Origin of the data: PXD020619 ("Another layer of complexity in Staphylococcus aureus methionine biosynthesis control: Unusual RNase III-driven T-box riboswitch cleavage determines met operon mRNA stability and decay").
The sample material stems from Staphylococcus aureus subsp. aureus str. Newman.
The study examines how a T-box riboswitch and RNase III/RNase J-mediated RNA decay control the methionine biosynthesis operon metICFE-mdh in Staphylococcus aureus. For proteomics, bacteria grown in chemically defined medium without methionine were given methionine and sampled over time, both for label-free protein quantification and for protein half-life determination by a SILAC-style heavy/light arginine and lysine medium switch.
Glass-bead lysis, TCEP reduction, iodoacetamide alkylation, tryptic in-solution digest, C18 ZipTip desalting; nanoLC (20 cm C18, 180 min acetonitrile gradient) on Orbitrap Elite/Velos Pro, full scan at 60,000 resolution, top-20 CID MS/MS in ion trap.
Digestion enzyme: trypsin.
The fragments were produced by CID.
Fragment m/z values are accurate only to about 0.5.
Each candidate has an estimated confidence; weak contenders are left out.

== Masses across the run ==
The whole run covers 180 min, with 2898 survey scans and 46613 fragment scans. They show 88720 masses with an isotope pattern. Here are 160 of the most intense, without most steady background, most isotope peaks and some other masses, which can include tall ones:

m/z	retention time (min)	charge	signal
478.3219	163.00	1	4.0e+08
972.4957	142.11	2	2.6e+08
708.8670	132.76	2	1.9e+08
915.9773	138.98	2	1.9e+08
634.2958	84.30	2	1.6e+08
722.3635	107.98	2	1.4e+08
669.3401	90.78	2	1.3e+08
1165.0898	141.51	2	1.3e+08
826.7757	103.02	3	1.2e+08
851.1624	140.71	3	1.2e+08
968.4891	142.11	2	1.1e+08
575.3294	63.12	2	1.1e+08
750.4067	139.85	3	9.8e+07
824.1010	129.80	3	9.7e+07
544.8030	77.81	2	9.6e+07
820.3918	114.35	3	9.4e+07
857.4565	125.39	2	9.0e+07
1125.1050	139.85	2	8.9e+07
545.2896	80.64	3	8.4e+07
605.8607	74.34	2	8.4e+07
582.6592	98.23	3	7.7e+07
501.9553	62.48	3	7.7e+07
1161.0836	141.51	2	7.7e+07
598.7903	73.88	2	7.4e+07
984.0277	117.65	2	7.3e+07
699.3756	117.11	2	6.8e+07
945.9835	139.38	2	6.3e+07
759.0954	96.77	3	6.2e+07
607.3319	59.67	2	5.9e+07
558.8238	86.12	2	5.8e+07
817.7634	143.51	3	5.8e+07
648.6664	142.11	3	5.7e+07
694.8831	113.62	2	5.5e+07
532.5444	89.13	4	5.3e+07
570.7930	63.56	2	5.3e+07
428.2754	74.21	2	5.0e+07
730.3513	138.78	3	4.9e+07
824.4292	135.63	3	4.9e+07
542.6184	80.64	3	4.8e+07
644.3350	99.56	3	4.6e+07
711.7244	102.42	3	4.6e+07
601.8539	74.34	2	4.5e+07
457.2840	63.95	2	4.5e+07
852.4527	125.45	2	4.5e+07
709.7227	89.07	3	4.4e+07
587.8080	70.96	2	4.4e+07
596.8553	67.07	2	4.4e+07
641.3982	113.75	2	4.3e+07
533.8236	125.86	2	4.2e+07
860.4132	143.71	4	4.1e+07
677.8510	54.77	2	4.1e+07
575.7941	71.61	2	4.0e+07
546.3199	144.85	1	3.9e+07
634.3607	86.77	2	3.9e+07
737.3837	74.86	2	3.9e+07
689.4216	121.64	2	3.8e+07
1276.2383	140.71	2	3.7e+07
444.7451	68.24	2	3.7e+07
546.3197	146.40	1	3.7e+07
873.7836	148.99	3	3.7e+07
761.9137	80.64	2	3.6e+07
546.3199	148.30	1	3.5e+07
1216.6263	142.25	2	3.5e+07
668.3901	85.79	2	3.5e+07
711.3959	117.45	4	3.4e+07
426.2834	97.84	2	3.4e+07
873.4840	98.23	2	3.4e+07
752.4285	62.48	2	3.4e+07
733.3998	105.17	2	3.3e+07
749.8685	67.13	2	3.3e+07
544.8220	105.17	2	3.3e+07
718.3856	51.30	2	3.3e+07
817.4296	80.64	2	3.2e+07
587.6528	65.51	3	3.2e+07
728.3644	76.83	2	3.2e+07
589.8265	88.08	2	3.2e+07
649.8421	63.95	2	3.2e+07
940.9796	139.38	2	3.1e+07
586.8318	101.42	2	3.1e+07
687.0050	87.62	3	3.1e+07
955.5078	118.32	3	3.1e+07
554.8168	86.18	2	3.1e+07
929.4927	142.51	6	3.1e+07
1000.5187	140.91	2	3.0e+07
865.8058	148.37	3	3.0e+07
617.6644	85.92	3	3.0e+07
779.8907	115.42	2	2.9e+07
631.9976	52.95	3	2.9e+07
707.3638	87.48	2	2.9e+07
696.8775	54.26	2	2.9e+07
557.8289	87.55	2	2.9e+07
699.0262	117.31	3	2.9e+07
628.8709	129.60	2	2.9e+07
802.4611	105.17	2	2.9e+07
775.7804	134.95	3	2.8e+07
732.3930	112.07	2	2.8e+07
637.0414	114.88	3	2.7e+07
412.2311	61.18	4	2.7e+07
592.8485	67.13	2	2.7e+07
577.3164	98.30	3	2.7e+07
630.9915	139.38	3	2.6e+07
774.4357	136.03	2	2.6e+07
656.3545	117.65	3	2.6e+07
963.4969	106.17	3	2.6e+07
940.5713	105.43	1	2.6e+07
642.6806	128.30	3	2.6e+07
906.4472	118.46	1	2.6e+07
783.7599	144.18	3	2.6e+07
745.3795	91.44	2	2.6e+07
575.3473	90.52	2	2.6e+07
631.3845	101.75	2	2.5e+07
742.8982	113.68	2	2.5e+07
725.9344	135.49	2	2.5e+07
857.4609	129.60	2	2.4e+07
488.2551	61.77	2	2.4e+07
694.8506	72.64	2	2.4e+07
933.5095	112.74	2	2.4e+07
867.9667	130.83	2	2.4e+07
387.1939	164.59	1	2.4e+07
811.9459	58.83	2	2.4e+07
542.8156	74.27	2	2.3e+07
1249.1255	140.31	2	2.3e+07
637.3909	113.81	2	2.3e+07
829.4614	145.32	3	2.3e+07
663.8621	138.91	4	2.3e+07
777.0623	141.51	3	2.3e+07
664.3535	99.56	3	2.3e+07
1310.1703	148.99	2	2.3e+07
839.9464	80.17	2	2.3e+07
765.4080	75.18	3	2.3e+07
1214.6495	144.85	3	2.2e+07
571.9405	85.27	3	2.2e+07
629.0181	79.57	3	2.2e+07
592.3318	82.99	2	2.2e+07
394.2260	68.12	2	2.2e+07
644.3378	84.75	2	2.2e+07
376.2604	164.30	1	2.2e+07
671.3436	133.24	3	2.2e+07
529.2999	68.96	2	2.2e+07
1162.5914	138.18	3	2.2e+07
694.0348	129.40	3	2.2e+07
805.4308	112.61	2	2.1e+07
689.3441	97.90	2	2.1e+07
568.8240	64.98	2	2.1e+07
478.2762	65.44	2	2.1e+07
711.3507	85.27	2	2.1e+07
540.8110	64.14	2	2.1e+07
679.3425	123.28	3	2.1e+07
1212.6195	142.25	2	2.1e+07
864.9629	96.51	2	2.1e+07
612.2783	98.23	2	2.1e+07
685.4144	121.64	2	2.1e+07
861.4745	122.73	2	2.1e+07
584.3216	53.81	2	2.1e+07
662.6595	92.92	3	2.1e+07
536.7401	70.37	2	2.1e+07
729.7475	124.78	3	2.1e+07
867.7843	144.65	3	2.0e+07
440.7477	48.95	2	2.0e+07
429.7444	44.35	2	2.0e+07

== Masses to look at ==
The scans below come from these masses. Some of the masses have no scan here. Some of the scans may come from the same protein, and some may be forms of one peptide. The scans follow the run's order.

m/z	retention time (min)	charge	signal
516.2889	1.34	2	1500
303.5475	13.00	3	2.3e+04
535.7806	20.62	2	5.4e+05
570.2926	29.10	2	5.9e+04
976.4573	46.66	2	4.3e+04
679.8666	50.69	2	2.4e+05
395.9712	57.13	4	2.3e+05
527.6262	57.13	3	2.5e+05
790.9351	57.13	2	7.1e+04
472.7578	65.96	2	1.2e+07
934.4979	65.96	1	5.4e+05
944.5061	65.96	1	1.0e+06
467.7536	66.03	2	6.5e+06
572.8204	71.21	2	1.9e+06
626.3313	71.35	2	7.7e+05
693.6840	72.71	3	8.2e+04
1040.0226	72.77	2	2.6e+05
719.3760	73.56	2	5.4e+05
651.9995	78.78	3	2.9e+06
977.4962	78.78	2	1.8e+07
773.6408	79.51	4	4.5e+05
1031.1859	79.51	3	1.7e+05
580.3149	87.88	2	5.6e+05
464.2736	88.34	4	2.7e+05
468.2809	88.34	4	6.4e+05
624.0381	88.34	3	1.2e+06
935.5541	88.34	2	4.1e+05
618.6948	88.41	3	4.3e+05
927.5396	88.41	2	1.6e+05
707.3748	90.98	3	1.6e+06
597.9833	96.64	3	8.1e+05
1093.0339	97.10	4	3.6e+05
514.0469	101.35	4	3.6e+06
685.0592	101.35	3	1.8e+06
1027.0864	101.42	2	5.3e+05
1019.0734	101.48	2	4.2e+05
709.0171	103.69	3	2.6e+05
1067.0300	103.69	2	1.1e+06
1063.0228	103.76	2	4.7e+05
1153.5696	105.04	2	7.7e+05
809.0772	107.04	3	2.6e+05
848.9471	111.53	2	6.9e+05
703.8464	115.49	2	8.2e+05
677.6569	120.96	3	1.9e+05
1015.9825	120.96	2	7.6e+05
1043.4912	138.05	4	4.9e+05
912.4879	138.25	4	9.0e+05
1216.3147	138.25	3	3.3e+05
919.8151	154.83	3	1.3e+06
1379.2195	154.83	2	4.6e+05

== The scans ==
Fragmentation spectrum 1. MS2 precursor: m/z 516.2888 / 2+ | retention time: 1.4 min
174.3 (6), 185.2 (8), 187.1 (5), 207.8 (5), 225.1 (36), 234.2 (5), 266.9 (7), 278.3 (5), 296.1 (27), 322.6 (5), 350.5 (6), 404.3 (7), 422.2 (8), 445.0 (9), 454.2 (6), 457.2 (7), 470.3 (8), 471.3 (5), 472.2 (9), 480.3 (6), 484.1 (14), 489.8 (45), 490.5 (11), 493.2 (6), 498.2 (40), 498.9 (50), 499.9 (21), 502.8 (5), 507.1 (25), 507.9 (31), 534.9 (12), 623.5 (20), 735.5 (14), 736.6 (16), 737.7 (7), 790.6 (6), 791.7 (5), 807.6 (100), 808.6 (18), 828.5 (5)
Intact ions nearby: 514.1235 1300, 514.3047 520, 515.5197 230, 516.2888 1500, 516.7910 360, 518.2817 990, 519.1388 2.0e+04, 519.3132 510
Annotation:
y1	185.2
b2	225.1
b3-H2O	278.3
b3	296.1
y3	422.2
p-H2O++	507.1
y5	623.5
y6	736.6
y6 13C	737.7
y7-NH3	790.6
y7	807.6
y7 13C	808.6
Leading candidate: SHALNSTK[+8.0142]R[+10.0083]
Assignment confidence: confident, 99%
Protein: Large ribosomal subunit protein bL28 (rpmB, A6QGC4)

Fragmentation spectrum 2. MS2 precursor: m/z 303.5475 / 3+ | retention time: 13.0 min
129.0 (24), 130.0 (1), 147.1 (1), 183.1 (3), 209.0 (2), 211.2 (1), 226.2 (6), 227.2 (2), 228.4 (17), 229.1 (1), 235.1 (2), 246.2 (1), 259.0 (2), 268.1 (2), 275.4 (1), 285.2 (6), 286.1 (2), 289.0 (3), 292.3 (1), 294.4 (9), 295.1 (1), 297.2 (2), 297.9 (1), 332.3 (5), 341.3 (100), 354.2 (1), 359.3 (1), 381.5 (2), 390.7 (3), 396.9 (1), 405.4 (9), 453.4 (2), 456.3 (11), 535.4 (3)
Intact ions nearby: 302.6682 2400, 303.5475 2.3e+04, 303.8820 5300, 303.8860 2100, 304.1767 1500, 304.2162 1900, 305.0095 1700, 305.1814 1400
Annotation:
y1-H2O	129.0
y6++ or y3-H2O	341.3
y7++	405.4
y4	456.3
Leading candidate: VKPKPIVK
Assignment confidence: confident, 99%
Protein: Protein translocase subunit SecA 1 (secA1, A6QF62)

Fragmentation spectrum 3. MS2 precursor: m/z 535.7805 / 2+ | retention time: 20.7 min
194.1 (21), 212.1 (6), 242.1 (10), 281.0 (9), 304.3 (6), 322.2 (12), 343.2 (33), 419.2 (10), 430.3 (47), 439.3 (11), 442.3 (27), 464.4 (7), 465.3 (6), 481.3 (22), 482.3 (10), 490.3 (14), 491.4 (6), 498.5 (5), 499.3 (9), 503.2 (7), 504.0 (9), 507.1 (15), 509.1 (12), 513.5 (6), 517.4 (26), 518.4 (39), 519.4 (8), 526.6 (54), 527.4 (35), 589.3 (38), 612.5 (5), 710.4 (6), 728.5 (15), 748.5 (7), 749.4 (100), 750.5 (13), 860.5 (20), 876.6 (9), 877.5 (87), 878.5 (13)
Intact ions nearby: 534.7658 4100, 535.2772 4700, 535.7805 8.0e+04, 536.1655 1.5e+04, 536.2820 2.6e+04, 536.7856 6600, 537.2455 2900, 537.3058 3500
Annotation:
b2	194.1
y2	242.1
b3-H2O	304.3
b3	322.2
y3	343.2
y7++	439.3
y4	442.3
b4-H2O	464.4
p-H2O++	526.6
y5	589.3
b6-H2O	710.4
b6	728.5
y6	749.4
y6 13C	750.5
y7	877.5
y7 13C	878.5
Leading candidate: GK[+8.0142]QC[+57.0215]FVTGR[+10.0083]
Assignment confidence: confident, 99%
Protein: Large ribosomal subunit protein bL28 (rpmB, A6QGC4)

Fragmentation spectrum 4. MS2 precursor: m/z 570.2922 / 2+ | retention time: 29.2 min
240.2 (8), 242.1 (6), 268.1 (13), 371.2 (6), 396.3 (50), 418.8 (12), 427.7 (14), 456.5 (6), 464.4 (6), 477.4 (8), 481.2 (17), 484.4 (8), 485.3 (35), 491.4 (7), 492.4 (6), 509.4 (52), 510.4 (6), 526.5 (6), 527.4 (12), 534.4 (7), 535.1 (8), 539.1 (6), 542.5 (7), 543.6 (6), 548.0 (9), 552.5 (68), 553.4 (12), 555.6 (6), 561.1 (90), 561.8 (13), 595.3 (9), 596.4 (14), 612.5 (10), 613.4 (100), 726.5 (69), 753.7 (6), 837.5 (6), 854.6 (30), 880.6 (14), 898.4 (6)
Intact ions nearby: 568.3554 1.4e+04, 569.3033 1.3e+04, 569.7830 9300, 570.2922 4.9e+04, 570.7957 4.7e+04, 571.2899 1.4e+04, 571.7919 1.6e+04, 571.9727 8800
Annotation:
y2	242.1
b3-H2O	268.1
y3	371.2
b4-H2O	396.3
y7-H2O++	418.8
y7++	427.7
y8++	477.4
y4	485.3
b5-H2O	509.4
b5	527.4
p-H2O++	561.1
y5-H2O	595.3
y5-NH3	596.4
y5	613.4
y6	726.5
y7-NH3	837.5
y7	854.6
b8-H2O	880.6
b8	898.4
Leading candidate: EGVQIQNESK[+8.0142]
Assignment confidence: confident, 99%
Protein: Protein translocase subunit SecA 1 (secA1, A6QF62)

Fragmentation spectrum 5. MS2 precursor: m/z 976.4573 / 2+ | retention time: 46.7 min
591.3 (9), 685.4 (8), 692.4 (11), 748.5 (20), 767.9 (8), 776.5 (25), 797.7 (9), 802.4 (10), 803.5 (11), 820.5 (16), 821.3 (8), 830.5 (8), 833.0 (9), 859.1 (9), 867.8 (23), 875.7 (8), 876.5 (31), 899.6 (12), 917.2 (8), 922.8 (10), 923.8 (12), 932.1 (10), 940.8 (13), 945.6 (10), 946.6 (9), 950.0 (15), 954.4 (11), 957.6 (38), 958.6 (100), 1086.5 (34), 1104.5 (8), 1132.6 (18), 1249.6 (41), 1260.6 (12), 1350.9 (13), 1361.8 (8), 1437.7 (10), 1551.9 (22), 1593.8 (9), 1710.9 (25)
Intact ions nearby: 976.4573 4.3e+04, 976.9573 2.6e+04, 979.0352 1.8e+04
Annotation:
y5	591.3
b7-H2O	685.4
y6	692.4
y13++	776.5
y7-H2O	802.4
y7-NH3	803.5
y7	820.5
y7 13C	821.3
y14++	833.0
y15++	876.5
b16++	899.6
y16-H2O++	932.1
y8	957.6
y9	1086.5
a10	1104.5
b10	1132.6
y10	1249.6
b11	1260.6
y11	1350.9
b12	1361.8
y12	1437.7
y13	1551.9
b14-H2O	1593.8
b15	1710.9
Leading candidate: AESINSTYEHQTSYVSK[+8.0142]
Assignment confidence: confident, 99%
Protein: Anthranilate/para-aminobenzoate synthase component I (pabB, A0A0H3K7H3)

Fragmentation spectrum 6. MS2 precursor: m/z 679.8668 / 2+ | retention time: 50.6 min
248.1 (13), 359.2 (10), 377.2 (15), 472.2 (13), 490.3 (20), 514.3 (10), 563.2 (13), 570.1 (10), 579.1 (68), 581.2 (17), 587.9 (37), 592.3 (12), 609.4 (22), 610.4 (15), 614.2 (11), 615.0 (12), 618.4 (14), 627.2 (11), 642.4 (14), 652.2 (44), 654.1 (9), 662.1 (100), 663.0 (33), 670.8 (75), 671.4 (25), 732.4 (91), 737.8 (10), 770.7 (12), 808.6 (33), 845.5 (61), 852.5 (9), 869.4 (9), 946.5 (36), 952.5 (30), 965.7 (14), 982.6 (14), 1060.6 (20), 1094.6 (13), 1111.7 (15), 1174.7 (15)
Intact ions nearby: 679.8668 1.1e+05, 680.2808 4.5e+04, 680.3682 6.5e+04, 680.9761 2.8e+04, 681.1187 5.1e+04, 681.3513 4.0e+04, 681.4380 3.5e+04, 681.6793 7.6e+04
Annotation:
y2	248.1
y3-H2O	359.2
y3	377.2
y4-H2O	472.2
y4	490.3
b5	514.3
y10++	587.9
b6-H2O	609.4
y5	618.4
p-H2O++	670.8
y6	732.4
y7	845.5
b8-NH3	852.5
b8	869.4
y8	946.5
b9	982.6
y9	1060.6
b10-NH3	1094.6
b10	1111.7
y10	1174.7
Leading candidate: IANNTINQLETK
Assignment confidence: confident, 99%
Protein: Phage anti repressor (NWMN_1918, A0A0H3KHS2)

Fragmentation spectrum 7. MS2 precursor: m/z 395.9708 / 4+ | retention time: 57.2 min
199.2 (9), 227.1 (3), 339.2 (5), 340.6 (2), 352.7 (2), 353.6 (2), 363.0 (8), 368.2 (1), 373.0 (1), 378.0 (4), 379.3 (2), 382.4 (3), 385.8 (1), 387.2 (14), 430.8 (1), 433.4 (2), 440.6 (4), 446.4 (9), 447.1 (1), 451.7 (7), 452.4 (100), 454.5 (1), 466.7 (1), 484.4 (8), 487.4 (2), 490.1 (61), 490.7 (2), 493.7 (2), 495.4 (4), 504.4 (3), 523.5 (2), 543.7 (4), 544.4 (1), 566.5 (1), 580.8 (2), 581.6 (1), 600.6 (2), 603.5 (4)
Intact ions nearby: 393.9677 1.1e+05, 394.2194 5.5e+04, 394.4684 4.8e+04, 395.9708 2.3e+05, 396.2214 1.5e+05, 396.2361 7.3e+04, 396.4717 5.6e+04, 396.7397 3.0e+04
Annotation:
a2	199.2
b2	227.1
y3	382.4
y12-H2O+++	446.4
y12+++	452.4
y13+++	490.1
y4	495.4
b11++	600.6
Leading candidate: LIGHDIDHNALLNK[+8.0142]
Assignment confidence: confident, 99%
Protein: RecJ-like phosphoesterase (NWMN_1598, A0A0H3K906)

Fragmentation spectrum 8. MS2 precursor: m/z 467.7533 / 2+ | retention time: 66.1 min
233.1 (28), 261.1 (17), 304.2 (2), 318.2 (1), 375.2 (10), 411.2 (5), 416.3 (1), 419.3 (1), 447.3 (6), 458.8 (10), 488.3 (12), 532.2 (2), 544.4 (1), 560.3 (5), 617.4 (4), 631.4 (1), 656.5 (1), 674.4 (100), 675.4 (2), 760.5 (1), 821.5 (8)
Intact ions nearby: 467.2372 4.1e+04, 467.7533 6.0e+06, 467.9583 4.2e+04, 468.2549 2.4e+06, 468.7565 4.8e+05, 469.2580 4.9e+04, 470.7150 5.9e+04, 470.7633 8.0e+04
Annotation:
a2	233.1
b2	261.1
y2	304.2
b3	318.2
y3	375.2
y7++	411.2
b4	447.3
p-H2O++	458.8
y4	488.3
b5	560.3
y5	617.4
y6	674.4
y6 13C	675.4
b7	760.5
y7	821.5
Leading candidate: LFGEIAER
Assignment confidence: confident, 99%
Protein: Large ribosomal subunit protein bL17 (rplQ, A6QJ65)

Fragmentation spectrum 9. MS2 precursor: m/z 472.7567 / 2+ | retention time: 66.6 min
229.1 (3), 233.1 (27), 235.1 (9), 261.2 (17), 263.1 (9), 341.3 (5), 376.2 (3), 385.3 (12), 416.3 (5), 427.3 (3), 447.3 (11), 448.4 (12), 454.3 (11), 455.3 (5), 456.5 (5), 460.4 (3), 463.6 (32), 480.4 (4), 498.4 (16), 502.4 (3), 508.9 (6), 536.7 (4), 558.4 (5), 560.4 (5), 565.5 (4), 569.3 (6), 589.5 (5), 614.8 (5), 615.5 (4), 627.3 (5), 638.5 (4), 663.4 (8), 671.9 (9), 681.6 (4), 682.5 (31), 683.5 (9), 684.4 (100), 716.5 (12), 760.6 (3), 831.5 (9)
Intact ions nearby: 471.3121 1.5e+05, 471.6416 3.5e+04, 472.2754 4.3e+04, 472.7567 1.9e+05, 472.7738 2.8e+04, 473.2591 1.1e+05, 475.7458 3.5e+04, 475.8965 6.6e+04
Against scan 8, the neutral mass is about 10.01 Da heavier. The peaks in common include that scan's b2, b4, b5 and b7. Moved by the same mass: scan 8's y3 to 385.3, y4 to 498.4, y5 to 627.3, y6 to 684.4, y7 to 831.5.
Annotation:
a2	233.1
b2	261.2
y3	385.3
y7++	416.3
b4	447.3
p-H2O++	463.6
y4-H2O	480.4
y4	498.4
b5	560.4
y5	627.3
y6	684.4
b7	760.6
y7	831.5
Leading candidate: LFGEIAER[+10.0083]
Assignment confidence: confident, 99%
Protein: Large ribosomal subunit protein bL17 (rplQ, A6QJ65)

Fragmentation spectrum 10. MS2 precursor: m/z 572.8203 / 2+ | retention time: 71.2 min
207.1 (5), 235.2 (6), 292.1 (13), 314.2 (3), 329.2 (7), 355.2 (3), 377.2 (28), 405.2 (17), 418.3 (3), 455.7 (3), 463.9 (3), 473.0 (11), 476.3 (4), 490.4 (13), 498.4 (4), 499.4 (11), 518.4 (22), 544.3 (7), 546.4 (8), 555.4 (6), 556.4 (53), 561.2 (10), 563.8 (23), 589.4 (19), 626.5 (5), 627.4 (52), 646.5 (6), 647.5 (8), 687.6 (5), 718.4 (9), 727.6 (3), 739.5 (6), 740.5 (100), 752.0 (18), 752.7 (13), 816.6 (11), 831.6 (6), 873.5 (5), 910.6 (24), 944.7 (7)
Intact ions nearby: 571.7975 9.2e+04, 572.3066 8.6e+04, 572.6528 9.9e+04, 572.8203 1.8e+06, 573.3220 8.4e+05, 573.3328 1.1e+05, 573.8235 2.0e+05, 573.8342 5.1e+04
Annotation:
a2	207.1
b2	235.2
b3	292.1
y7++	314.2
y3	329.2
a4	377.2
b4	405.2
y9-H2O++	418.3
a5	490.4
y5	499.4
b5	518.4
y6	556.4
p-H2O++	563.8
b6	589.4
y7	627.4
b7	646.5
y8	740.5
b9	816.6
b10	873.5
y10	910.6
Leading candidate: YAGILAGGIGSR[+10.0083]
Assignment confidence: confident, 99%
Protein: Ribitol-5-phosphate cytidylyltransferase 1 (tarI1, Q99WW8) (or a close relative)

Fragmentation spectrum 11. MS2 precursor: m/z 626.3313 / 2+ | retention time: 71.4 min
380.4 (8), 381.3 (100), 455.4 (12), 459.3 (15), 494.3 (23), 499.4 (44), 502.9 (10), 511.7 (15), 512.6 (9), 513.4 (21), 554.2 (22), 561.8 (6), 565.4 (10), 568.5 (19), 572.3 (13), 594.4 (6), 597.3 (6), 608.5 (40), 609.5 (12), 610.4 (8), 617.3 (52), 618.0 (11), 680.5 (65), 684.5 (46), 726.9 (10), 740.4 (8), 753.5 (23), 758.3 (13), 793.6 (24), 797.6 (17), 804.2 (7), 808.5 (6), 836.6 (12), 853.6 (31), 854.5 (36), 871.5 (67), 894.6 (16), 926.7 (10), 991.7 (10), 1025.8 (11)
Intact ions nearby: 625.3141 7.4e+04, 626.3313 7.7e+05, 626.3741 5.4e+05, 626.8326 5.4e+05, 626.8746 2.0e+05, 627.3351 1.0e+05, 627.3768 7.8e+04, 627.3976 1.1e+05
Annotation:
y3	381.3
b4	459.3
y4	494.3
b5-H2O	554.2
y5	565.4
b5	572.3
p-H2O++	617.3
y6	680.5
b7-H2O	740.4
b7	758.3
y7	793.6
b8-NH3	854.5
b8	871.5
y8	894.6
Leading candidate: DNQTIDAIPVR[+10.0083]
Assignment confidence: confident, 99%
Protein: Ribitol-5-phosphate cytidylyltransferase 1 (tarI1, Q99WW8)

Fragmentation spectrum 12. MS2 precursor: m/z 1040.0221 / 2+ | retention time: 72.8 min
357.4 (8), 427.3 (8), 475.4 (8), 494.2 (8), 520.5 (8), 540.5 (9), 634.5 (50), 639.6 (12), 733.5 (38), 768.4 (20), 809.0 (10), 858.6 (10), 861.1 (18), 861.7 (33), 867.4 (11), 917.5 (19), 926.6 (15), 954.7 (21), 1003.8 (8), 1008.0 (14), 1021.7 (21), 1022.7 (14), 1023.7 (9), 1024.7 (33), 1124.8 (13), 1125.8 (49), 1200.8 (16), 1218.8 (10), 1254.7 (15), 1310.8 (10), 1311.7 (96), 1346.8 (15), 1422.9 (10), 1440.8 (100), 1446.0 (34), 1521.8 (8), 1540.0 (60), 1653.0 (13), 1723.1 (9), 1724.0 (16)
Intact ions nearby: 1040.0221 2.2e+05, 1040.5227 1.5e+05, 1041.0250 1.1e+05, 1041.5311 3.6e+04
Annotation:
y3	357.4
b4	427.3
y4	520.5
b5	540.5
y5	634.5
b6	639.6
y6	733.5
y7	861.7
y16++ or a9	926.6
b9	954.7
y8	1024.7
y9	1125.8
b11-H2O	1200.8
b11	1218.8
y10	1254.7
y11	1311.7
b12	1346.8
y12	1440.8
b13	1446.0
y13-H2O	1521.8
y13	1540.0
y14	1653.0
b15	1723.1
y15	1724.0
Leading candidate: VQQAIVEGETYQVNYTAR[+10.0083]
Assignment confidence: confident, 99%
Protein: Anthranilate/para-aminobenzoate synthase component I (pabB, A0A0H3K7H3)

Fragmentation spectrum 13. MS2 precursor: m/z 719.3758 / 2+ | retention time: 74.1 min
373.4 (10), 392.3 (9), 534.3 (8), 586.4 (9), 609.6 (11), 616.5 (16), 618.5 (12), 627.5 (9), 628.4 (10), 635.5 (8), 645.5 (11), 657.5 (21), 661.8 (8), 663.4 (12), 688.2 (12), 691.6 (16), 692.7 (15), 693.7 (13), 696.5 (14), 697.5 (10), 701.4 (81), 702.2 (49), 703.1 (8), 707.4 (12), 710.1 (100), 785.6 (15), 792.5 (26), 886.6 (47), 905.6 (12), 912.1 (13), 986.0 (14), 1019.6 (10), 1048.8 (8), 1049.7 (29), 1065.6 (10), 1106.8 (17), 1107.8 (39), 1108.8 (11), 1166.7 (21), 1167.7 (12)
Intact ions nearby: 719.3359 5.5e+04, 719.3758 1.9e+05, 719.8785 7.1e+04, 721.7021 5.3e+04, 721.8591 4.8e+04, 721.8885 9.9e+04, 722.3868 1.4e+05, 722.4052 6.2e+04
Annotation:
y3	373.4
b5-H2O	534.3
y5	586.4
b6-H2O	635.5
y6	657.5
p-H2O++	710.1
y7	785.6
y8	886.6
y9	1049.7
b10	1065.6
Leading candidate: STSLYTQANVFAK[+8.0142]
Assignment confidence: confident, 99%
Protein: Protein translocase subunit SecA 1 (secA1, A6QF62)

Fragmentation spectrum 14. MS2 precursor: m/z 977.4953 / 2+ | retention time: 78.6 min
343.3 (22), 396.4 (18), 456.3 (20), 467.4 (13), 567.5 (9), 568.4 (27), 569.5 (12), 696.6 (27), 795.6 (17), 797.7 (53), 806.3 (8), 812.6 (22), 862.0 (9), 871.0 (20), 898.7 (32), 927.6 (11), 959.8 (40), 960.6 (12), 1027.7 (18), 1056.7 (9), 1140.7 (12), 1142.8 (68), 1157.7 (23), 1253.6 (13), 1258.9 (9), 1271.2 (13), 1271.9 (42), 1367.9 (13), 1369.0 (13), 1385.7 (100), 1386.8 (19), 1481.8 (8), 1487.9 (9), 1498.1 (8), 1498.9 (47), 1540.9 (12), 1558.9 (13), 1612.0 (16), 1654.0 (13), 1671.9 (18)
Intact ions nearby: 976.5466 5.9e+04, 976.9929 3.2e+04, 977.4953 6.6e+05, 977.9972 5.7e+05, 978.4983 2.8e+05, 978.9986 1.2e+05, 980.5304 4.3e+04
Annotation:
b3	343.3
y3	396.4
b4	456.3
y4	467.4
y5	568.4
b5	569.5
y6	696.6
b7-NH3	795.6
y7	797.7
y14++	806.3
b7	812.6
y15++	871.0
y8	898.7
b8	927.6
y9	1027.7
b9	1056.7
b10-NH3	1140.7
y10	1142.8
b10	1157.7
y11	1271.9
y12	1385.7
y13-NH3	1481.8
b13	1487.9
y13	1498.9
b14-H2O	1540.9
b14	1558.9
y14	1612.0
b15-H2O	1654.0
b15	1671.9
Leading candidate: NVEILNEDETTQTALQK[+8.0142]
Assignment confidence: confident, 99%
Protein: Large ribosomal subunit protein bL17 (rplQ, A6QJ65)

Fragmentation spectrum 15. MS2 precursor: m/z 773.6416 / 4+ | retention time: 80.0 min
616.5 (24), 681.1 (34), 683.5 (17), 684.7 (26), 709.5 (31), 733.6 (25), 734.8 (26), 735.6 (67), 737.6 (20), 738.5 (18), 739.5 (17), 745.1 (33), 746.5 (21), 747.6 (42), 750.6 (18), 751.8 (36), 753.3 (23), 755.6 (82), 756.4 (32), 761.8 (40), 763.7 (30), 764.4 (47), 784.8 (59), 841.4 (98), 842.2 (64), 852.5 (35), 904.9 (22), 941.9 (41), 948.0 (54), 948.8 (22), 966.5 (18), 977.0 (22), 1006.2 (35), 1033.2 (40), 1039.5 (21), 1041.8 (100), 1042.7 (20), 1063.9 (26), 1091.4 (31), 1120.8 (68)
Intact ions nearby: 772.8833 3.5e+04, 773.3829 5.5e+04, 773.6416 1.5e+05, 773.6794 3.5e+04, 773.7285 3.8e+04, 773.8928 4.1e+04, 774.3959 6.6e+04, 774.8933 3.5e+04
Annotation:
y10++	616.5
y5	683.5
y18+++	709.5
y19+++	747.6
y13++	784.8
y14++	841.4
b8	852.5
y24+++	904.9
b9	966.5
y17++	1006.2
y18++	1063.9
y19++	1120.8
Leading candidate: HIESTNGINDDDVIVTHDAVR[+10.0083]PFLTHR[+10.0083]
Assignment confidence: confident, 99%
Protein: Ribitol-5-phosphate cytidylyltransferase 1 (tarI1, Q99WW8)

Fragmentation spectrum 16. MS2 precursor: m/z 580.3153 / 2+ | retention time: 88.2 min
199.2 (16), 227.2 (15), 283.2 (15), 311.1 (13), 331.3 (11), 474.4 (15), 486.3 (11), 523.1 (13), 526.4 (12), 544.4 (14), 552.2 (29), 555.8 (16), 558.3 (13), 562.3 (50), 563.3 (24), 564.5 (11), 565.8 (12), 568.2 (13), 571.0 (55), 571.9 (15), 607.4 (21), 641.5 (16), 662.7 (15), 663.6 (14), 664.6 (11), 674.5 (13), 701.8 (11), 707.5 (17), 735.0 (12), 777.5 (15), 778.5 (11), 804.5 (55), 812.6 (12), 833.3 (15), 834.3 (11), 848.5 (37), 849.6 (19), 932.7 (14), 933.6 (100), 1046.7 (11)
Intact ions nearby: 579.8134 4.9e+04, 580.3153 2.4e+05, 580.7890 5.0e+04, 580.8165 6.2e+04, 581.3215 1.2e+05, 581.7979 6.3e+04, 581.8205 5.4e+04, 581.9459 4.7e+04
Annotation:
a2	199.2
b2	227.2
y4	526.4
p-H2O++	571.0
y5	641.5
y6	804.5
y7	933.6
y8	1046.7
Leading candidate: ILEYDEVLR[+10.0083]
Assignment confidence: confident, 99%
Protein: Protein translocase subunit SecA 1 (secA1, A6QF62)

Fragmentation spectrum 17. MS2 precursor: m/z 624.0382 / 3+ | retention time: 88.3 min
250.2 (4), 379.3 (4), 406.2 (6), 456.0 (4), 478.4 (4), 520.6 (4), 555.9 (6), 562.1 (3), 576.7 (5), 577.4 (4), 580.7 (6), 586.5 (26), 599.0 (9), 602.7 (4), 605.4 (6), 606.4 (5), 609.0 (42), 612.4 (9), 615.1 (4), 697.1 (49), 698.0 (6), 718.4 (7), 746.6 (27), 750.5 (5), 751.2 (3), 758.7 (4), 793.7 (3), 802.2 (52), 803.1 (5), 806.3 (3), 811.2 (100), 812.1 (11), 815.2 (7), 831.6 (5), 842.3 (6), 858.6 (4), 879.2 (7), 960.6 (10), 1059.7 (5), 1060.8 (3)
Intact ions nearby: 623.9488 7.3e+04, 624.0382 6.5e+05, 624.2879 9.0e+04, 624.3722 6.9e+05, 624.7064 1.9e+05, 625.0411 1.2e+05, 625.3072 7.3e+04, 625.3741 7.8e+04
Annotation:
b2	250.2
b3	379.3
b8++	456.0
b4	478.4
b9++	520.6
y15+++	586.5
y10++	599.0
y5	605.4
y12++	697.1
y6	718.4
y13++	746.6
b13++	758.7
y14-H2O++	802.2
y14++	811.2
b14++	815.2
y7	831.6
b15++	858.6
y15++	879.2
y8	960.6
y9	1059.7
y9 13C	1060.8
Leading candidate: LK[+8.0142]EVPVHVELISYISK[+8.0142]
Assignment confidence: confident, 99%
Protein: Uncharacterized protein (NWMN_0647, A0A0H3K6N5)

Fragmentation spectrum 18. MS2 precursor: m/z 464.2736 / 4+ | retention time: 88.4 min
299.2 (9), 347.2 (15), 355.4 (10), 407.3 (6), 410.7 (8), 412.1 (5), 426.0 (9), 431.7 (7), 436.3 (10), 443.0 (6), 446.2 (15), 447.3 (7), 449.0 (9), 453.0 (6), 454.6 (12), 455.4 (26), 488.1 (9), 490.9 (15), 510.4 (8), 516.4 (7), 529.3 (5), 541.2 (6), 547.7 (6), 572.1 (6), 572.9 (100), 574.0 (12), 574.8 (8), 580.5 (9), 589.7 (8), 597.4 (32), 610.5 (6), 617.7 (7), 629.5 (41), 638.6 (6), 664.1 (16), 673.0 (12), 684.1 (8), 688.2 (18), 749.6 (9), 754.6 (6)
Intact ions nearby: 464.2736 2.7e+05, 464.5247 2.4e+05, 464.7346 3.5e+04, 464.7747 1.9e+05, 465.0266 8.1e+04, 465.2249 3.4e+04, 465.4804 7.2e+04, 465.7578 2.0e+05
Annotation:
y3	347.2
y4	510.4
b9++	516.4
b10++	572.9
y5	597.4
b11++	629.5
b12-H2O++	664.1
b12++	673.0
b13++	754.6
Leading candidate: LKEVPVHVELISYISK
Assignment confidence: fairly confident, 90%
Protein: Uncharacterized protein (NWMN_0647, A0A0H3K6N5)

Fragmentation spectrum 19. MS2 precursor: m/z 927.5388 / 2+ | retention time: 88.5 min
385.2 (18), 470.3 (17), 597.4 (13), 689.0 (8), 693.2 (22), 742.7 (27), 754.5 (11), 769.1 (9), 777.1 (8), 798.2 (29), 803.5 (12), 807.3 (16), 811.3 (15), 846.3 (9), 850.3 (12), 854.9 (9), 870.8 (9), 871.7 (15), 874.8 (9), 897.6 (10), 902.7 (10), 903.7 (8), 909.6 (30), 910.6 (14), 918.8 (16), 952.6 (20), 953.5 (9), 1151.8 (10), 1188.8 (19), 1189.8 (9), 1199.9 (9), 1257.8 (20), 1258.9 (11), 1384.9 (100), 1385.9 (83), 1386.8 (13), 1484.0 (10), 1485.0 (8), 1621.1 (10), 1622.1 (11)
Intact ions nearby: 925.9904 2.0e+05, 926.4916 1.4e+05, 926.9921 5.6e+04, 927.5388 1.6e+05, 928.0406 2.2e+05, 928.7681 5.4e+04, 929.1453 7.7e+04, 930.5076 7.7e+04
Annotation:
b4	470.3
y5	597.4
y12++	693.2
y13++	742.7
b13++	754.5
y14-H2O++	798.2
b7	803.5
y14++	807.3
b8	902.7
p-H2O++	918.8
y8	952.6
y8 13C	953.5
y10	1188.8
y10 13C	1189.8
b11	1257.8
b11 13C	1258.9
y12	1384.9
y12 13C	1385.9
y13	1484.0
y13 13C	1485.0
b14	1621.1
b14 13C	1622.1
Leading candidate: LKEVPVHVELISYISK
Assignment confidence: confident, 99%
Protein: Uncharacterized protein (NWMN_0647, A0A0H3K6N5)

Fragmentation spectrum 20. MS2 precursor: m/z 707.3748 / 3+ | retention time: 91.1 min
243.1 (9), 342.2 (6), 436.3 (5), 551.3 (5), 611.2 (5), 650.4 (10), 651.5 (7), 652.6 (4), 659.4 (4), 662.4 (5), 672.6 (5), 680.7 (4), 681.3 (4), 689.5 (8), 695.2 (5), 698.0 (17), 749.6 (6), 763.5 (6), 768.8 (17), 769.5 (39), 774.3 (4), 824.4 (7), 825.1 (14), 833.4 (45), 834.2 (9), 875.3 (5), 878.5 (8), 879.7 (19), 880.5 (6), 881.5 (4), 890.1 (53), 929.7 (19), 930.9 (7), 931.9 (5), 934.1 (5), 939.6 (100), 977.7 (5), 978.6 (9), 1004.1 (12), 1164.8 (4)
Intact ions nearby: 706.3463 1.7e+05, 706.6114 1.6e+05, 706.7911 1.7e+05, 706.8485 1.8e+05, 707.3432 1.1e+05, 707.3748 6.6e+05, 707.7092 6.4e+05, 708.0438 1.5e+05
Annotation:
b2	243.1
b3	342.2
y10++	611.2
b13-H2O++	689.5
y14++	769.5
y15-H2O++	824.4
y15++	833.4
y16++	890.1
b17++	934.1
y17++	939.6
y18++	1004.1
Leading candidate: IEVIQGGSDR[+10.0083]NDTIMNIVK[+8.0142]
Assignment confidence: fairly confident, 90%
Protein: Ribitol-5-phosphate cytidylyltransferase 1 (tarI1, Q99WW8)

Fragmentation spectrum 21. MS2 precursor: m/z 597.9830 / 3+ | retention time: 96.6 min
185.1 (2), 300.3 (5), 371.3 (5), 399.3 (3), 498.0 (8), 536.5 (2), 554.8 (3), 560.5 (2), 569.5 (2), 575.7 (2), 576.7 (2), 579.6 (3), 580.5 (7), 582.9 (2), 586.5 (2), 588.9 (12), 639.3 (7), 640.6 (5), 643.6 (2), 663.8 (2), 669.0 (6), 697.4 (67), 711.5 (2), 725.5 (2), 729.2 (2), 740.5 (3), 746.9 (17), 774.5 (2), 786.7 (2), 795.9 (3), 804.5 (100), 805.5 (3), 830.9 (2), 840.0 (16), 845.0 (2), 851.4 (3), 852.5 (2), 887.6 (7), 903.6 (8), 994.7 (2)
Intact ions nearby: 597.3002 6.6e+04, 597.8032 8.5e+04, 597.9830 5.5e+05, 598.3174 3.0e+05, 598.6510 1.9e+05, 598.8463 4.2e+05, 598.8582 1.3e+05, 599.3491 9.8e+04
Annotation:
b3	300.3
y8++	498.0
y5	640.6
y11++	669.0
y12++	697.4
y6	711.5
b14++	740.5
y13++	746.9
y14++ or b15++	804.5
y15++	840.0
Leading candidate: LADVGEVIHFAQAQQR[+10.0083]
Assignment confidence: confident, 99%
Protein: Anthranilate/para-aminobenzoate synthase component I (pabB, A0A0H3K7H3)

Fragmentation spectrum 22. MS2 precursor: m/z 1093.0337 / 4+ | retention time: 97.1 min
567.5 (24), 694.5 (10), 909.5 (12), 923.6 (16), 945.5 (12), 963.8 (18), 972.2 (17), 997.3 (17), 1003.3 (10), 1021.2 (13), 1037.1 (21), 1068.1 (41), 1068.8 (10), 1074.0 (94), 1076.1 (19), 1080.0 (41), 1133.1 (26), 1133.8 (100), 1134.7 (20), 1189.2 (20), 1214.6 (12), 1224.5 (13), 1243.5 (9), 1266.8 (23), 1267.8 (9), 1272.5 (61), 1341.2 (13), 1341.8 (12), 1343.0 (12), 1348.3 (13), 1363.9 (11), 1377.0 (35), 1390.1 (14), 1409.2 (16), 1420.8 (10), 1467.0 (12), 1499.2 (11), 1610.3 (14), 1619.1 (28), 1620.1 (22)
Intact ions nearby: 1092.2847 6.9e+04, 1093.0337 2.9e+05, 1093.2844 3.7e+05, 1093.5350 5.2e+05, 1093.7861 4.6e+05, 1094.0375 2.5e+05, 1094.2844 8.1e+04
Annotation:
y9++	567.5
y5	694.5
y7	923.6
b29+++	1080.0
y9	1133.8
y9 13C	1134.7
y21++	1224.5
y11	1363.9
y36+++	1377.0
y12	1420.8
b29++	1619.1
Leading candidate: QLSNISYTNNATFPAYHR[+10.0083]PTSPDYTVGTEPLTQQTYFK[+8.0142]
Assignment confidence: fairly confident, 90%
Protein: Alpha-keto-acid decarboxylase (ipdC, A0A0H3KDI8)

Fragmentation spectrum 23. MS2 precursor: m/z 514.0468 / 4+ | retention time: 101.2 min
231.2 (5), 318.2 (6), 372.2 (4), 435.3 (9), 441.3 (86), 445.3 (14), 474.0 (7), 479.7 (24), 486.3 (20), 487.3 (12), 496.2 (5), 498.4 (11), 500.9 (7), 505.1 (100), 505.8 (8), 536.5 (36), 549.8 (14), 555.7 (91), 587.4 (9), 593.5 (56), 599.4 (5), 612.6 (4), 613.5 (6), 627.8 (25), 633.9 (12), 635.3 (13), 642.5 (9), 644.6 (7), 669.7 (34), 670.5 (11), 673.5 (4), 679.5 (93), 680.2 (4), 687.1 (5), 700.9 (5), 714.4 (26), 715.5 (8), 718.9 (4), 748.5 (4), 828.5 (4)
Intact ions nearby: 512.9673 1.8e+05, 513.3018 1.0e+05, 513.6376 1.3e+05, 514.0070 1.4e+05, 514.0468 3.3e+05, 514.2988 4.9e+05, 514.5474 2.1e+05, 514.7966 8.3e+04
Annotation:
y5++	318.2
b3-NH3	372.2
y11+++	441.3
y12+++ or y8-NH3++	479.7
b4-H2O	486.3
y4	498.4
y9++	536.5
y14+++	555.7
y15+++	593.5
b5-H2O	599.4
b16+++	633.9
y5	635.3
y16+++	642.5
b12-H2O++	700.9
b6-H2O	714.4
b6-H2O 13C	715.5
y12++	718.9
y6	748.5
Leading candidate: QFLDLDNK[+8.0142]PILIHTLEK[+8.0142]
Assignment confidence: fairly confident, 90%
Competing matches: QFLDIDNK[+8.0142]PILIHTIEK[+8.0142] (doubtful, 5%)
Protein: Ribitol-5-phosphate cytidylyltransferase 1 (tarI1, Q99WW8) (or a close relative)

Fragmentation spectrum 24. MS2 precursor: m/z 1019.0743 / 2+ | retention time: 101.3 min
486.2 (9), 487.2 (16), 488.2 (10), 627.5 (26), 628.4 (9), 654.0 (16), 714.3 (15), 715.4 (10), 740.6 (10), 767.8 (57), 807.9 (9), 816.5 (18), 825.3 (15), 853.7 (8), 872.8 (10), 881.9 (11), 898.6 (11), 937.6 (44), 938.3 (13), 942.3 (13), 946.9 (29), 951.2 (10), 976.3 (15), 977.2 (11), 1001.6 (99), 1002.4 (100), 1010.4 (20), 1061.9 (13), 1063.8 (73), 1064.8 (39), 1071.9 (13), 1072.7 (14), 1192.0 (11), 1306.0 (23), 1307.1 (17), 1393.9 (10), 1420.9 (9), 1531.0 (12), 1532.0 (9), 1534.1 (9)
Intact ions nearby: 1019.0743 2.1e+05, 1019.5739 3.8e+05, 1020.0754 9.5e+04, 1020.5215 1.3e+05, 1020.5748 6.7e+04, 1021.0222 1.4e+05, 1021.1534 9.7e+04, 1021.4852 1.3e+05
Annotation:
b4-H2O	486.2
b4-NH3	487.2
y5	627.5
y5 13C	628.4
b6-H2O	714.3
y6	740.6
y13++	767.8
y14++ or b14++	825.3
y7	853.7
y15-H2O++ or b15-H2O++	872.8
y15++ or b15++	881.9
p-H2O++	1010.4
y9	1063.8
y9 13C	1064.8
b9	1071.9
y10	1192.0
y11	1306.0
y11 13C	1307.1
b12-NH3	1393.9
y12	1420.9
b13-NH3	1531.0
b13-NH3 13C	1532.0
y13	1534.1
Leading candidate: QFLDLDNKPILIHTLEK
Assignment confidence: fairly confident, 85%
Competing matches: QFLDIDNKPILIHTIEK (doubtful, 15%)
Protein: Ribitol-5-phosphate cytidylyltransferase 1 (tarI1, Q99WW8) (or a close relative)

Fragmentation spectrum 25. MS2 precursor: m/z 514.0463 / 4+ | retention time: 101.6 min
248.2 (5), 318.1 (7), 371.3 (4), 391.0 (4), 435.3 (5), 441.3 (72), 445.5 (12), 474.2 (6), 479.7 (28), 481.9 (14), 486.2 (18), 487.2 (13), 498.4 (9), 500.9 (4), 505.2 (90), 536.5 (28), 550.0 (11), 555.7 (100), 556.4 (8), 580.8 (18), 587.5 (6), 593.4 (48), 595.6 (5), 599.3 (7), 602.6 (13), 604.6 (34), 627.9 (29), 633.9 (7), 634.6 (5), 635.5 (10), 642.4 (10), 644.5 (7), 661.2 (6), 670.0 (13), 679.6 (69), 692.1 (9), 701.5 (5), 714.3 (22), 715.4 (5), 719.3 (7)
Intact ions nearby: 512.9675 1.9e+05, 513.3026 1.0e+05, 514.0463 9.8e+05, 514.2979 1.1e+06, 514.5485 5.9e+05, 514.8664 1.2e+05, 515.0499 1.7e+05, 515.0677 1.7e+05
Same precursor as scan 23 and at about the same time. The peaks in common include scan 23's y4, y5, y9++, y11+++, y14+++, y15+++ and y16+++.
Annotation:
a2	248.2
b3-H2O	371.3
y11+++	441.3
y12+++ or y8-NH3++	479.7
b4-H2O	486.2
y4	498.4
y9++	536.5
y14+++	555.7
y15+++	593.4
b5-H2O	599.3
y10++	604.6
y5	635.5
y16+++	642.4
b6-H2O	714.3
Leading candidate: QFLDLDNK[+8.0142]PILIHTLEK[+8.0142]
Assignment confidence: fairly confident, 90%
Competing matches: QFLDIDNK[+8.0142]PILIHTIEK[+8.0142] (doubtful, 5%)
Protein: Ribitol-5-phosphate cytidylyltransferase 1 (tarI1, Q99WW8) (or a close relative)

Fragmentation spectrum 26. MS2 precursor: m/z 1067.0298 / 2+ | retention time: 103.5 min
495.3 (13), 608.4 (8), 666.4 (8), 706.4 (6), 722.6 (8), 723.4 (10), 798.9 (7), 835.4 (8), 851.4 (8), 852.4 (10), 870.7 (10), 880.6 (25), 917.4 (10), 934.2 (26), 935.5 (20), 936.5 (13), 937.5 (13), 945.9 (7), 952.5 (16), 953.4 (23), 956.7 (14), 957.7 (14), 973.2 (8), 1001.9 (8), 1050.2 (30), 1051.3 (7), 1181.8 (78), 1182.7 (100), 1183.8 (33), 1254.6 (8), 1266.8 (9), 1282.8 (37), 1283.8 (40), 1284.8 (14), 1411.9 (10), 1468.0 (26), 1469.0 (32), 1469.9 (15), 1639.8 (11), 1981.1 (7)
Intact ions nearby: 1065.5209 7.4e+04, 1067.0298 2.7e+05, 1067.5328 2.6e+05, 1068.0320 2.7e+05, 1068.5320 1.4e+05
Annotation:
y4	495.3
y5	608.4
b5	666.4
b6-NH3	706.4
y6	722.6
b6	723.4
y14++	798.9
b7	851.4
b8-NH3	935.5
b8-NH3 13C	936.5
y16++	945.9
b8	952.5
y8	956.7
y10	1181.8
y11	1282.8
b12	1411.9
y13	1468.0
Leading candidate: NEMYQGQTPQSFNINLLK[+8.0142]
Assignment confidence: confident, 99%
Protein: Ribitol-5-phosphate cytidylyltransferase 1 (tarI1, Q99WW8)

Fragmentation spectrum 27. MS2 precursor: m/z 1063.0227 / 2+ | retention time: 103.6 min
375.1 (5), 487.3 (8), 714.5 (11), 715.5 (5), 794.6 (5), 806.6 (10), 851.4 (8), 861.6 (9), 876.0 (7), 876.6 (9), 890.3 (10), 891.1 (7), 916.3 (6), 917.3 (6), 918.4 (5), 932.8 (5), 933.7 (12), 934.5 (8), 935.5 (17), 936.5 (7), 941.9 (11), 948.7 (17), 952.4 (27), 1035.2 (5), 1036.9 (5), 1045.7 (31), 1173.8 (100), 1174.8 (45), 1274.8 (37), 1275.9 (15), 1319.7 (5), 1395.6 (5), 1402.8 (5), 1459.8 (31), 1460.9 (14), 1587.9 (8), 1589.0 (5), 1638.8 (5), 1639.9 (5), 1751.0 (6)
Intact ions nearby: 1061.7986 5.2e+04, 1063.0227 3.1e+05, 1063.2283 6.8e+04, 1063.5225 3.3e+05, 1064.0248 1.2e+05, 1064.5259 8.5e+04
Relative to scan 26, the neutral mass is about 8.01 Da lighter. Recurring here: scan 26's b7 and b8. Shifted by that mass: scan 26's y4 to 487.3, y6 to 714.5, y8 to 948.7, y10 to 1173.8, y11 to 1274.8.
Annotation:
b3	375.1
y4	487.3
y6	714.5
y6 13C	715.5
y14++	794.6
b7	851.4
y7	861.6
y15++	876.0
y16-H2O++	932.8
b8-NH3	935.5
b8-NH3 13C	936.5
y16++	941.9
y8	948.7
b8	952.4
y10	1173.8
y10 13C	1174.8
y11	1274.8
y11 13C	1275.9
y12	1402.8
y13	1459.8
y13 13C	1460.9
y14	1587.9
y14 13C	1589.0
b14	1638.8
b14 13C	1639.9
y15	1751.0
Leading candidate: NEMYQGQTPQSFNINLLK
Assignment confidence: confident, 99%
Protein: Ribitol-5-phosphate cytidylyltransferase 1 (tarI1, Q99WW8)

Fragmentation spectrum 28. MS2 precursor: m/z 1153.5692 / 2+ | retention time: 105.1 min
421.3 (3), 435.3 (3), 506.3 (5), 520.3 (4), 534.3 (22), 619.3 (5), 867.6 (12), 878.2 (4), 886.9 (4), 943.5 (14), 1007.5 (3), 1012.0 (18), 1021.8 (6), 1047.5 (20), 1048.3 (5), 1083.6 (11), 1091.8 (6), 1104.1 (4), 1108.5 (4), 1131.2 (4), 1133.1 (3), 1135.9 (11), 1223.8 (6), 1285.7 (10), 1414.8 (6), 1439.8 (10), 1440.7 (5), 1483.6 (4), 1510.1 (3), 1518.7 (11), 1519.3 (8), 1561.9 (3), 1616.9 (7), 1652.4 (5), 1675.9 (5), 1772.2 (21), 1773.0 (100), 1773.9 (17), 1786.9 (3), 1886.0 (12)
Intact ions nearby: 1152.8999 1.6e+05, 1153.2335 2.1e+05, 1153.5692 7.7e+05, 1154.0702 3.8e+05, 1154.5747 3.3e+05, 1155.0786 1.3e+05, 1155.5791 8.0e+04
Annotation:
b4	421.3
y4	520.3
b5	534.3
y5	619.3
y7	867.6
y15-H2O++	878.2
y15++	886.9
y16++	943.5
y17++	1012.0
b9	1021.8
y18++	1047.5
y9	1083.6
b10-NH3	1091.8
y19++	1104.1
b11	1223.8
y11	1285.7
y12	1414.8
b13	1439.8
b13 13C	1440.7
y13	1561.9
y14	1675.9
y15	1773.0
y15 13C	1773.9
b16	1786.9
y16	1886.0
Leading candidate: VIAHLPNFESDTDTFVATYR[+10.0083]
Assignment confidence: confident, 99%
Protein: Uncharacterized protein (NWMN_0647, A0A0H3K6N5)

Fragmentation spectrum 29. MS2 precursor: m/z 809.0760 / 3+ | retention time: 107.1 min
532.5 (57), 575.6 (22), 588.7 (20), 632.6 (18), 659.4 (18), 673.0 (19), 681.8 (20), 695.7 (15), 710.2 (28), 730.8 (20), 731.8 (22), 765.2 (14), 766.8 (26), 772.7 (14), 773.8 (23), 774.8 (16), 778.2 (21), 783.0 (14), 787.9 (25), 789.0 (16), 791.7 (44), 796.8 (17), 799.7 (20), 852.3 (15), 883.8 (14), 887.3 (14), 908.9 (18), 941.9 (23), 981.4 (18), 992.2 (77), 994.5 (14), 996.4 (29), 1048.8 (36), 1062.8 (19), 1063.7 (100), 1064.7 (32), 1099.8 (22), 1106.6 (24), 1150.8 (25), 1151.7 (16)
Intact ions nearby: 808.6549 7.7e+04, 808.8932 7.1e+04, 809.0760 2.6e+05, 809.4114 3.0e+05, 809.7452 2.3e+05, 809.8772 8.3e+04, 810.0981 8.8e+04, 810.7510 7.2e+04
Annotation:
y9++	532.5
b12++	681.8
b13++	730.8
y14++	799.7
b17++	994.5
b9	1048.8
y18++	1062.8
y9	1063.7
y9 13C	1064.7
y19++	1106.6
y10	1150.8
y10 13C	1151.7
Leading candidate: VDSLLYHGYQVSPYYDSLVAK[+8.0142]
Assignment confidence: leaning, 70%
Competing matches: anything else (doubtful, 30%)
Protein: Acetyl-CoA biotin carboxylase (accC, A0A0H3KD25), if the peptide is right

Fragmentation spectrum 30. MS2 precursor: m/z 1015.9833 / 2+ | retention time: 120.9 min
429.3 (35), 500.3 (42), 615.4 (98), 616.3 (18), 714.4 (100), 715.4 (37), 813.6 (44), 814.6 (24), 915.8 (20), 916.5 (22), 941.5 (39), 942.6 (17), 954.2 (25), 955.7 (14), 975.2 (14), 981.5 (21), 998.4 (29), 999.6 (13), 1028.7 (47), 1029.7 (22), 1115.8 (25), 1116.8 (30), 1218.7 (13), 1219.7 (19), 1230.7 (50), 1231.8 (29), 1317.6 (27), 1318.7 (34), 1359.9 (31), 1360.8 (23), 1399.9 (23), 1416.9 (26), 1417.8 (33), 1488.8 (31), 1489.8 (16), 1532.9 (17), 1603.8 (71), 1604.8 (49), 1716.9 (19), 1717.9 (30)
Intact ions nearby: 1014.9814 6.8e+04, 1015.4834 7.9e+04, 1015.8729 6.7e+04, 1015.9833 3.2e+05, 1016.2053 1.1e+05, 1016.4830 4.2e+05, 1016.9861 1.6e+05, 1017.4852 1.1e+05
Annotation:
y3	429.3
y4	500.3
y5	615.4
y5 13C	616.3
y6	714.4
y6 13C	715.4
y7	813.6
y7 13C	814.6
y16++	915.8
b8	916.5
y8	941.5
y8 13C	942.6
y9	1028.7
y9 13C	1029.7
y10	1115.8
b11	1218.7
y11	1230.7
y11 13C	1231.8
b12	1317.6
y12	1359.9
y12 13C	1360.8
b13-NH3	1399.9
b13	1416.9
y13	1488.8
y13 13C	1489.8
y14	1603.8
y14 13C	1604.8
y15	1716.9
Leading candidate: NSIIDEEDSSQVVDAMLR[+10.0083]
Assignment confidence: confident, 99%
Protein: Protein translocase subunit SecA 1 (secA1, A6QF62)

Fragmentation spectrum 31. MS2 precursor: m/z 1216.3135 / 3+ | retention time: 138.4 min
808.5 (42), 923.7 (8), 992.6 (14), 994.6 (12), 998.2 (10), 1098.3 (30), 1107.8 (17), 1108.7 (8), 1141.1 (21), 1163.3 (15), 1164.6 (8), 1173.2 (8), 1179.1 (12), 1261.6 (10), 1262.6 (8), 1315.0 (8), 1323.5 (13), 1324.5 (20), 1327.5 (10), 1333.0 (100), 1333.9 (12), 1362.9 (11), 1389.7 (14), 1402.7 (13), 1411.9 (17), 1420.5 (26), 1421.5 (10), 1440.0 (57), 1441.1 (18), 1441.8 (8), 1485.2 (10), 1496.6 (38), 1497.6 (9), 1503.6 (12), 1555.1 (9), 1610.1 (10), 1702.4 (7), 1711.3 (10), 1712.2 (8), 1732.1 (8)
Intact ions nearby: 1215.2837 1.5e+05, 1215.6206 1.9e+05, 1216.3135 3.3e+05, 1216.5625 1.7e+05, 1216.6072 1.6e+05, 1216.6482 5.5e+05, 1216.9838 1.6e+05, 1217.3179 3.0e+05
Annotation:
y7	808.5
y8	923.7
y9	994.6
y27+++	998.2
y30+++	1098.3
y10	1107.8
y10 13C	1108.7
y31+++	1141.1
y21++	1163.3
b23-H2O++	1261.6
b24++	1327.5
y24++	1333.0
b25++	1362.9
y25++	1389.7
y13	1402.7
b26++	1420.5
y26++	1440.0
y27++	1496.6
y14	1503.6
y31++	1711.3
b32++	1732.1
Leading candidate: ILEGQDITLPELGR[+10.0083]ELENITGHTIADSTGEIK[+8.0142]R[+10.0083]
Assignment confidence: fairly confident, 90%
Protein: Uncharacterized protein (NWMN_0647, A0A0H3K6N5)

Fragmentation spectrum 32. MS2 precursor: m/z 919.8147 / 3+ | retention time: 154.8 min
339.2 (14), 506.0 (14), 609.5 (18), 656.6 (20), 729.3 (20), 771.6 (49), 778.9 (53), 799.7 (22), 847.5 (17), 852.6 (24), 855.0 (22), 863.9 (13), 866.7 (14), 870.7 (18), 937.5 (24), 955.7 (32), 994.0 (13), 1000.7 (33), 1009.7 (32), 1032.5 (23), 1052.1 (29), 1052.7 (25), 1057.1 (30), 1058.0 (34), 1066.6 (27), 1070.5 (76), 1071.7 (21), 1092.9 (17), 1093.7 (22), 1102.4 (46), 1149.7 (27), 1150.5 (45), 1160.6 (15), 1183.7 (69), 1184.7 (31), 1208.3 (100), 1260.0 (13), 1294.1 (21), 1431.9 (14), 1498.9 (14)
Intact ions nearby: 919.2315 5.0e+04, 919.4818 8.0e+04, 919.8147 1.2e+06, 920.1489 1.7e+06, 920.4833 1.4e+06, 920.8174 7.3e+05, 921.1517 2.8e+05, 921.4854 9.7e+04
Annotation:
b3-H2O	339.2
y6	656.6
b14-H2O++	729.3
y7	771.6
b15-H2O++	778.9
y15++	799.7
y17++	863.9
b18++ or y9-H2O	937.5
y9	955.7
b19++	994.0
y19-H2O++	1000.7
y19++	1009.7
b9	1032.5
y10-H2O	1052.7
y20-H2O++	1057.1
y20++	1066.6
y10	1070.5
y10 13C	1071.7
b21++	1102.4
b22-H2O++	1149.7
b11	1160.6
y11	1183.7
y11 13C	1184.7
b23++	1208.3
y14	1498.9
Leading candidate: ENIQAALEYGAVDTVIDAIDTIVTSK[+8.0142]
Assignment confidence: fairly confident, 90%
Protein: Ribitol-5-phosphate cytidylyltransferase 1 (tarI1, Q99WW8)

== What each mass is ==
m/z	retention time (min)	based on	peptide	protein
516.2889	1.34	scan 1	SHALNSTK[+8.0142]R[+10.0083]	rpmB
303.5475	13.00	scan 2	VKPKPIVK	secA1
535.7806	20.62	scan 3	GK[+8.0142]QC[+57.0215]FVTGR[+10.0083]	rpmB
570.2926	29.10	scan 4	EGVQIQNESK[+8.0142]	secA1
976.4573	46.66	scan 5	AESINSTYEHQTSYVSK[+8.0142]	pabB
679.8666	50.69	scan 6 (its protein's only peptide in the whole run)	IANNTINQLETK	Phage anti repressor (A0A0H3KHS2) (rests on one peptide)
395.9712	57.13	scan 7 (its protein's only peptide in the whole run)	LIGHDIDHNALLNK[+8.0142]	RecJ-like phosphoesterase (A0A0H3K906) (rests on one peptide)
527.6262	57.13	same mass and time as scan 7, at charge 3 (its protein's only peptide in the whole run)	LIGHDIDHNALLNK[+8.0142]	RecJ-like phosphoesterase (A0A0H3K906) (rests on one peptide)
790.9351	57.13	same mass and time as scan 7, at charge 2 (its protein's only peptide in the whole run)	LIGHDIDHNALLNK[+8.0142]	RecJ-like phosphoesterase (A0A0H3K906) (rests on one peptide)
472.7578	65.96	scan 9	LFGEIAER[+10.0083]	rplQ
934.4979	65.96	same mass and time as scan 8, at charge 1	LFGEIAER	rplQ
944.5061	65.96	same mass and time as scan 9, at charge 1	LFGEIAER[+10.0083]	rplQ
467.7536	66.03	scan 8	LFGEIAER	rplQ
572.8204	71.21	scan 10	YAGILAGGIGSR[+10.0083]	tarI1 (or a close relative)
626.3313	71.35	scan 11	DNQTIDAIPVR[+10.0083]	tarI1
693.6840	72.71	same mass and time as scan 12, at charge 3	VQQAIVEGETYQVNYTAR[+10.0083]	pabB
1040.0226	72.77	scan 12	VQQAIVEGETYQVNYTAR[+10.0083]	pabB
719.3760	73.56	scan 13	STSLYTQANVFAK[+8.0142]	secA1
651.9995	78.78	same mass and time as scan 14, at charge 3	NVEILNEDETTQTALQK[+8.0142]	rplQ
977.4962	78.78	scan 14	NVEILNEDETTQTALQK[+8.0142]	rplQ
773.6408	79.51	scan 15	HIESTNGINDDDVIVTHDAVR[+10.0083]PFLTHR[+10.0083]	tarI1
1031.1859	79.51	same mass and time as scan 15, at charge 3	HIESTNGINDDDVIVTHDAVR[+10.0083]PFLTHR[+10.0083]	tarI1
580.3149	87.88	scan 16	ILEYDEVLR[+10.0083]	secA1
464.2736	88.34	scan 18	LKEVPVHVELISYISK	Uncharacterized protein (A0A0H3K6N5)
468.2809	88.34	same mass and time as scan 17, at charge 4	LK[+8.0142]EVPVHVELISYISK[+8.0142]	Uncharacterized protein (A0A0H3K6N5)
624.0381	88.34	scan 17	LK[+8.0142]EVPVHVELISYISK[+8.0142]	Uncharacterized protein (A0A0H3K6N5)
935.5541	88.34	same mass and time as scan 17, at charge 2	LK[+8.0142]EVPVHVELISYISK[+8.0142]	Uncharacterized protein (A0A0H3K6N5)
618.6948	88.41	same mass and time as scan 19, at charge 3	LKEVPVHVELISYISK	Uncharacterized protein (A0A0H3K6N5)
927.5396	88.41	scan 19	LKEVPVHVELISYISK	Uncharacterized protein (A0A0H3K6N5)
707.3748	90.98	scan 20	IEVIQGGSDR[+10.0083]NDTIMNIVK[+8.0142]	tarI1
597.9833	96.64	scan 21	LADVGEVIHFAQAQQR[+10.0083]	pabB
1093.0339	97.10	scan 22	QLSNISYTNNATFPAYHR[+10.0083]PTSPDYTVGTEPLTQQTYFK[+8.0142]	ipdC
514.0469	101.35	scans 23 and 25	QFLDLDNK[+8.0142]PILIHTLEK[+8.0142]	tarI1 (or a close relative)
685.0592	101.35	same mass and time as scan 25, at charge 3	QFLDLDNK[+8.0142]PILIHTLEK[+8.0142]	tarI1 (or a close relative)
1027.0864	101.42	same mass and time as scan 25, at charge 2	QFLDLDNK[+8.0142]PILIHTLEK[+8.0142]	tarI1 (or a close relative)
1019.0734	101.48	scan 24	QFLDLDNKPILIHTLEK	tarI1 (or a close relative)
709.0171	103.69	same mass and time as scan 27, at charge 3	NEMYQGQTPQSFNINLLK	tarI1
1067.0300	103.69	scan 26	NEMYQGQTPQSFNINLLK[+8.0142]	tarI1
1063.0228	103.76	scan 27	NEMYQGQTPQSFNINLLK	tarI1
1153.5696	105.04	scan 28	VIAHLPNFESDTDTFVATYR[+10.0083]	Uncharacterized protein (A0A0H3K6N5)
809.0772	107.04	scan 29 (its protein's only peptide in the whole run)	VDSLLYHGYQVSPYYDSLVAK[+8.0142] (uncertain)	accC, if the peptide is right (rests on one peptide)
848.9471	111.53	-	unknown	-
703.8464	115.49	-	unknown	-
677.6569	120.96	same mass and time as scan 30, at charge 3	NSIIDEEDSSQVVDAMLR[+10.0083]	secA1
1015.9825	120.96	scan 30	NSIIDEEDSSQVVDAMLR[+10.0083]	secA1
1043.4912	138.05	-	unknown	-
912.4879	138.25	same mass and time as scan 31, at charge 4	ILEGQDITLPELGR[+10.0083]ELENITGHTIADSTGEIK[+8.0142]R[+10.0083]	Uncharacterized protein (A0A0H3K6N5)
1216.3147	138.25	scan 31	ILEGQDITLPELGR[+10.0083]ELENITGHTIADSTGEIK[+8.0142]R[+10.0083]	Uncharacterized protein (A0A0H3K6N5)
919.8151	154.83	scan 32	ENIQAALEYGAVDTVIDAIDTIVTSK[+8.0142]	tarI1
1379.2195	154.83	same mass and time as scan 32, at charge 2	ENIQAALEYGAVDTVIDAIDTIVTSK[+8.0142]	tarI1

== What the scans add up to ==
- Scans 1 and 3: 2 peptides of Large ribosomal subunit protein bL28 (rpmB, A6QGC4). These scans cover residues 2-10 and 19-27 of its 62 residues.
- Scans 2, 4, 13, 16 and 30: 5 peptides of Protein translocase subunit SecA 1 (secA1, A6QF62). These scans cover residues 236-248, 347-356, 602-610, 621-638 and 812-819 of its 843 residues.
- Scans 5, 12 and 21: 3 peptides of Anthranilate/para-aminobenzoate synthase component I (pabB, A0A0H3K7H3). These scans cover residues 35-50, 91-107 and 126-143 of its 383 residues.
- Scans 8, 9 and 14: 2 peptides of Large ribosomal subunit protein bL17 (rplQ, A6QJ65). These scans cover residues 68-92 of its 122 residues.
- Scans 10, 11, 15, 20, 23, 24, 25, 26, 27 and 32: 7 peptides of Ribitol-5-phosphate cytidylyltransferase 1 (tarI1, Q99WW8). These scans cover residues 3-14, 23-39, 75-120 and 124-178 of its 238 residues. 2 of the peptides could also come from a close relative.
- Scans 17, 18, 19, 28 and 31: 3 peptides of Uncharacterized protein (NWMN_0647, A0A0H3K6N5). These scans cover residues 8-60 and 82-97 of its 99 residues.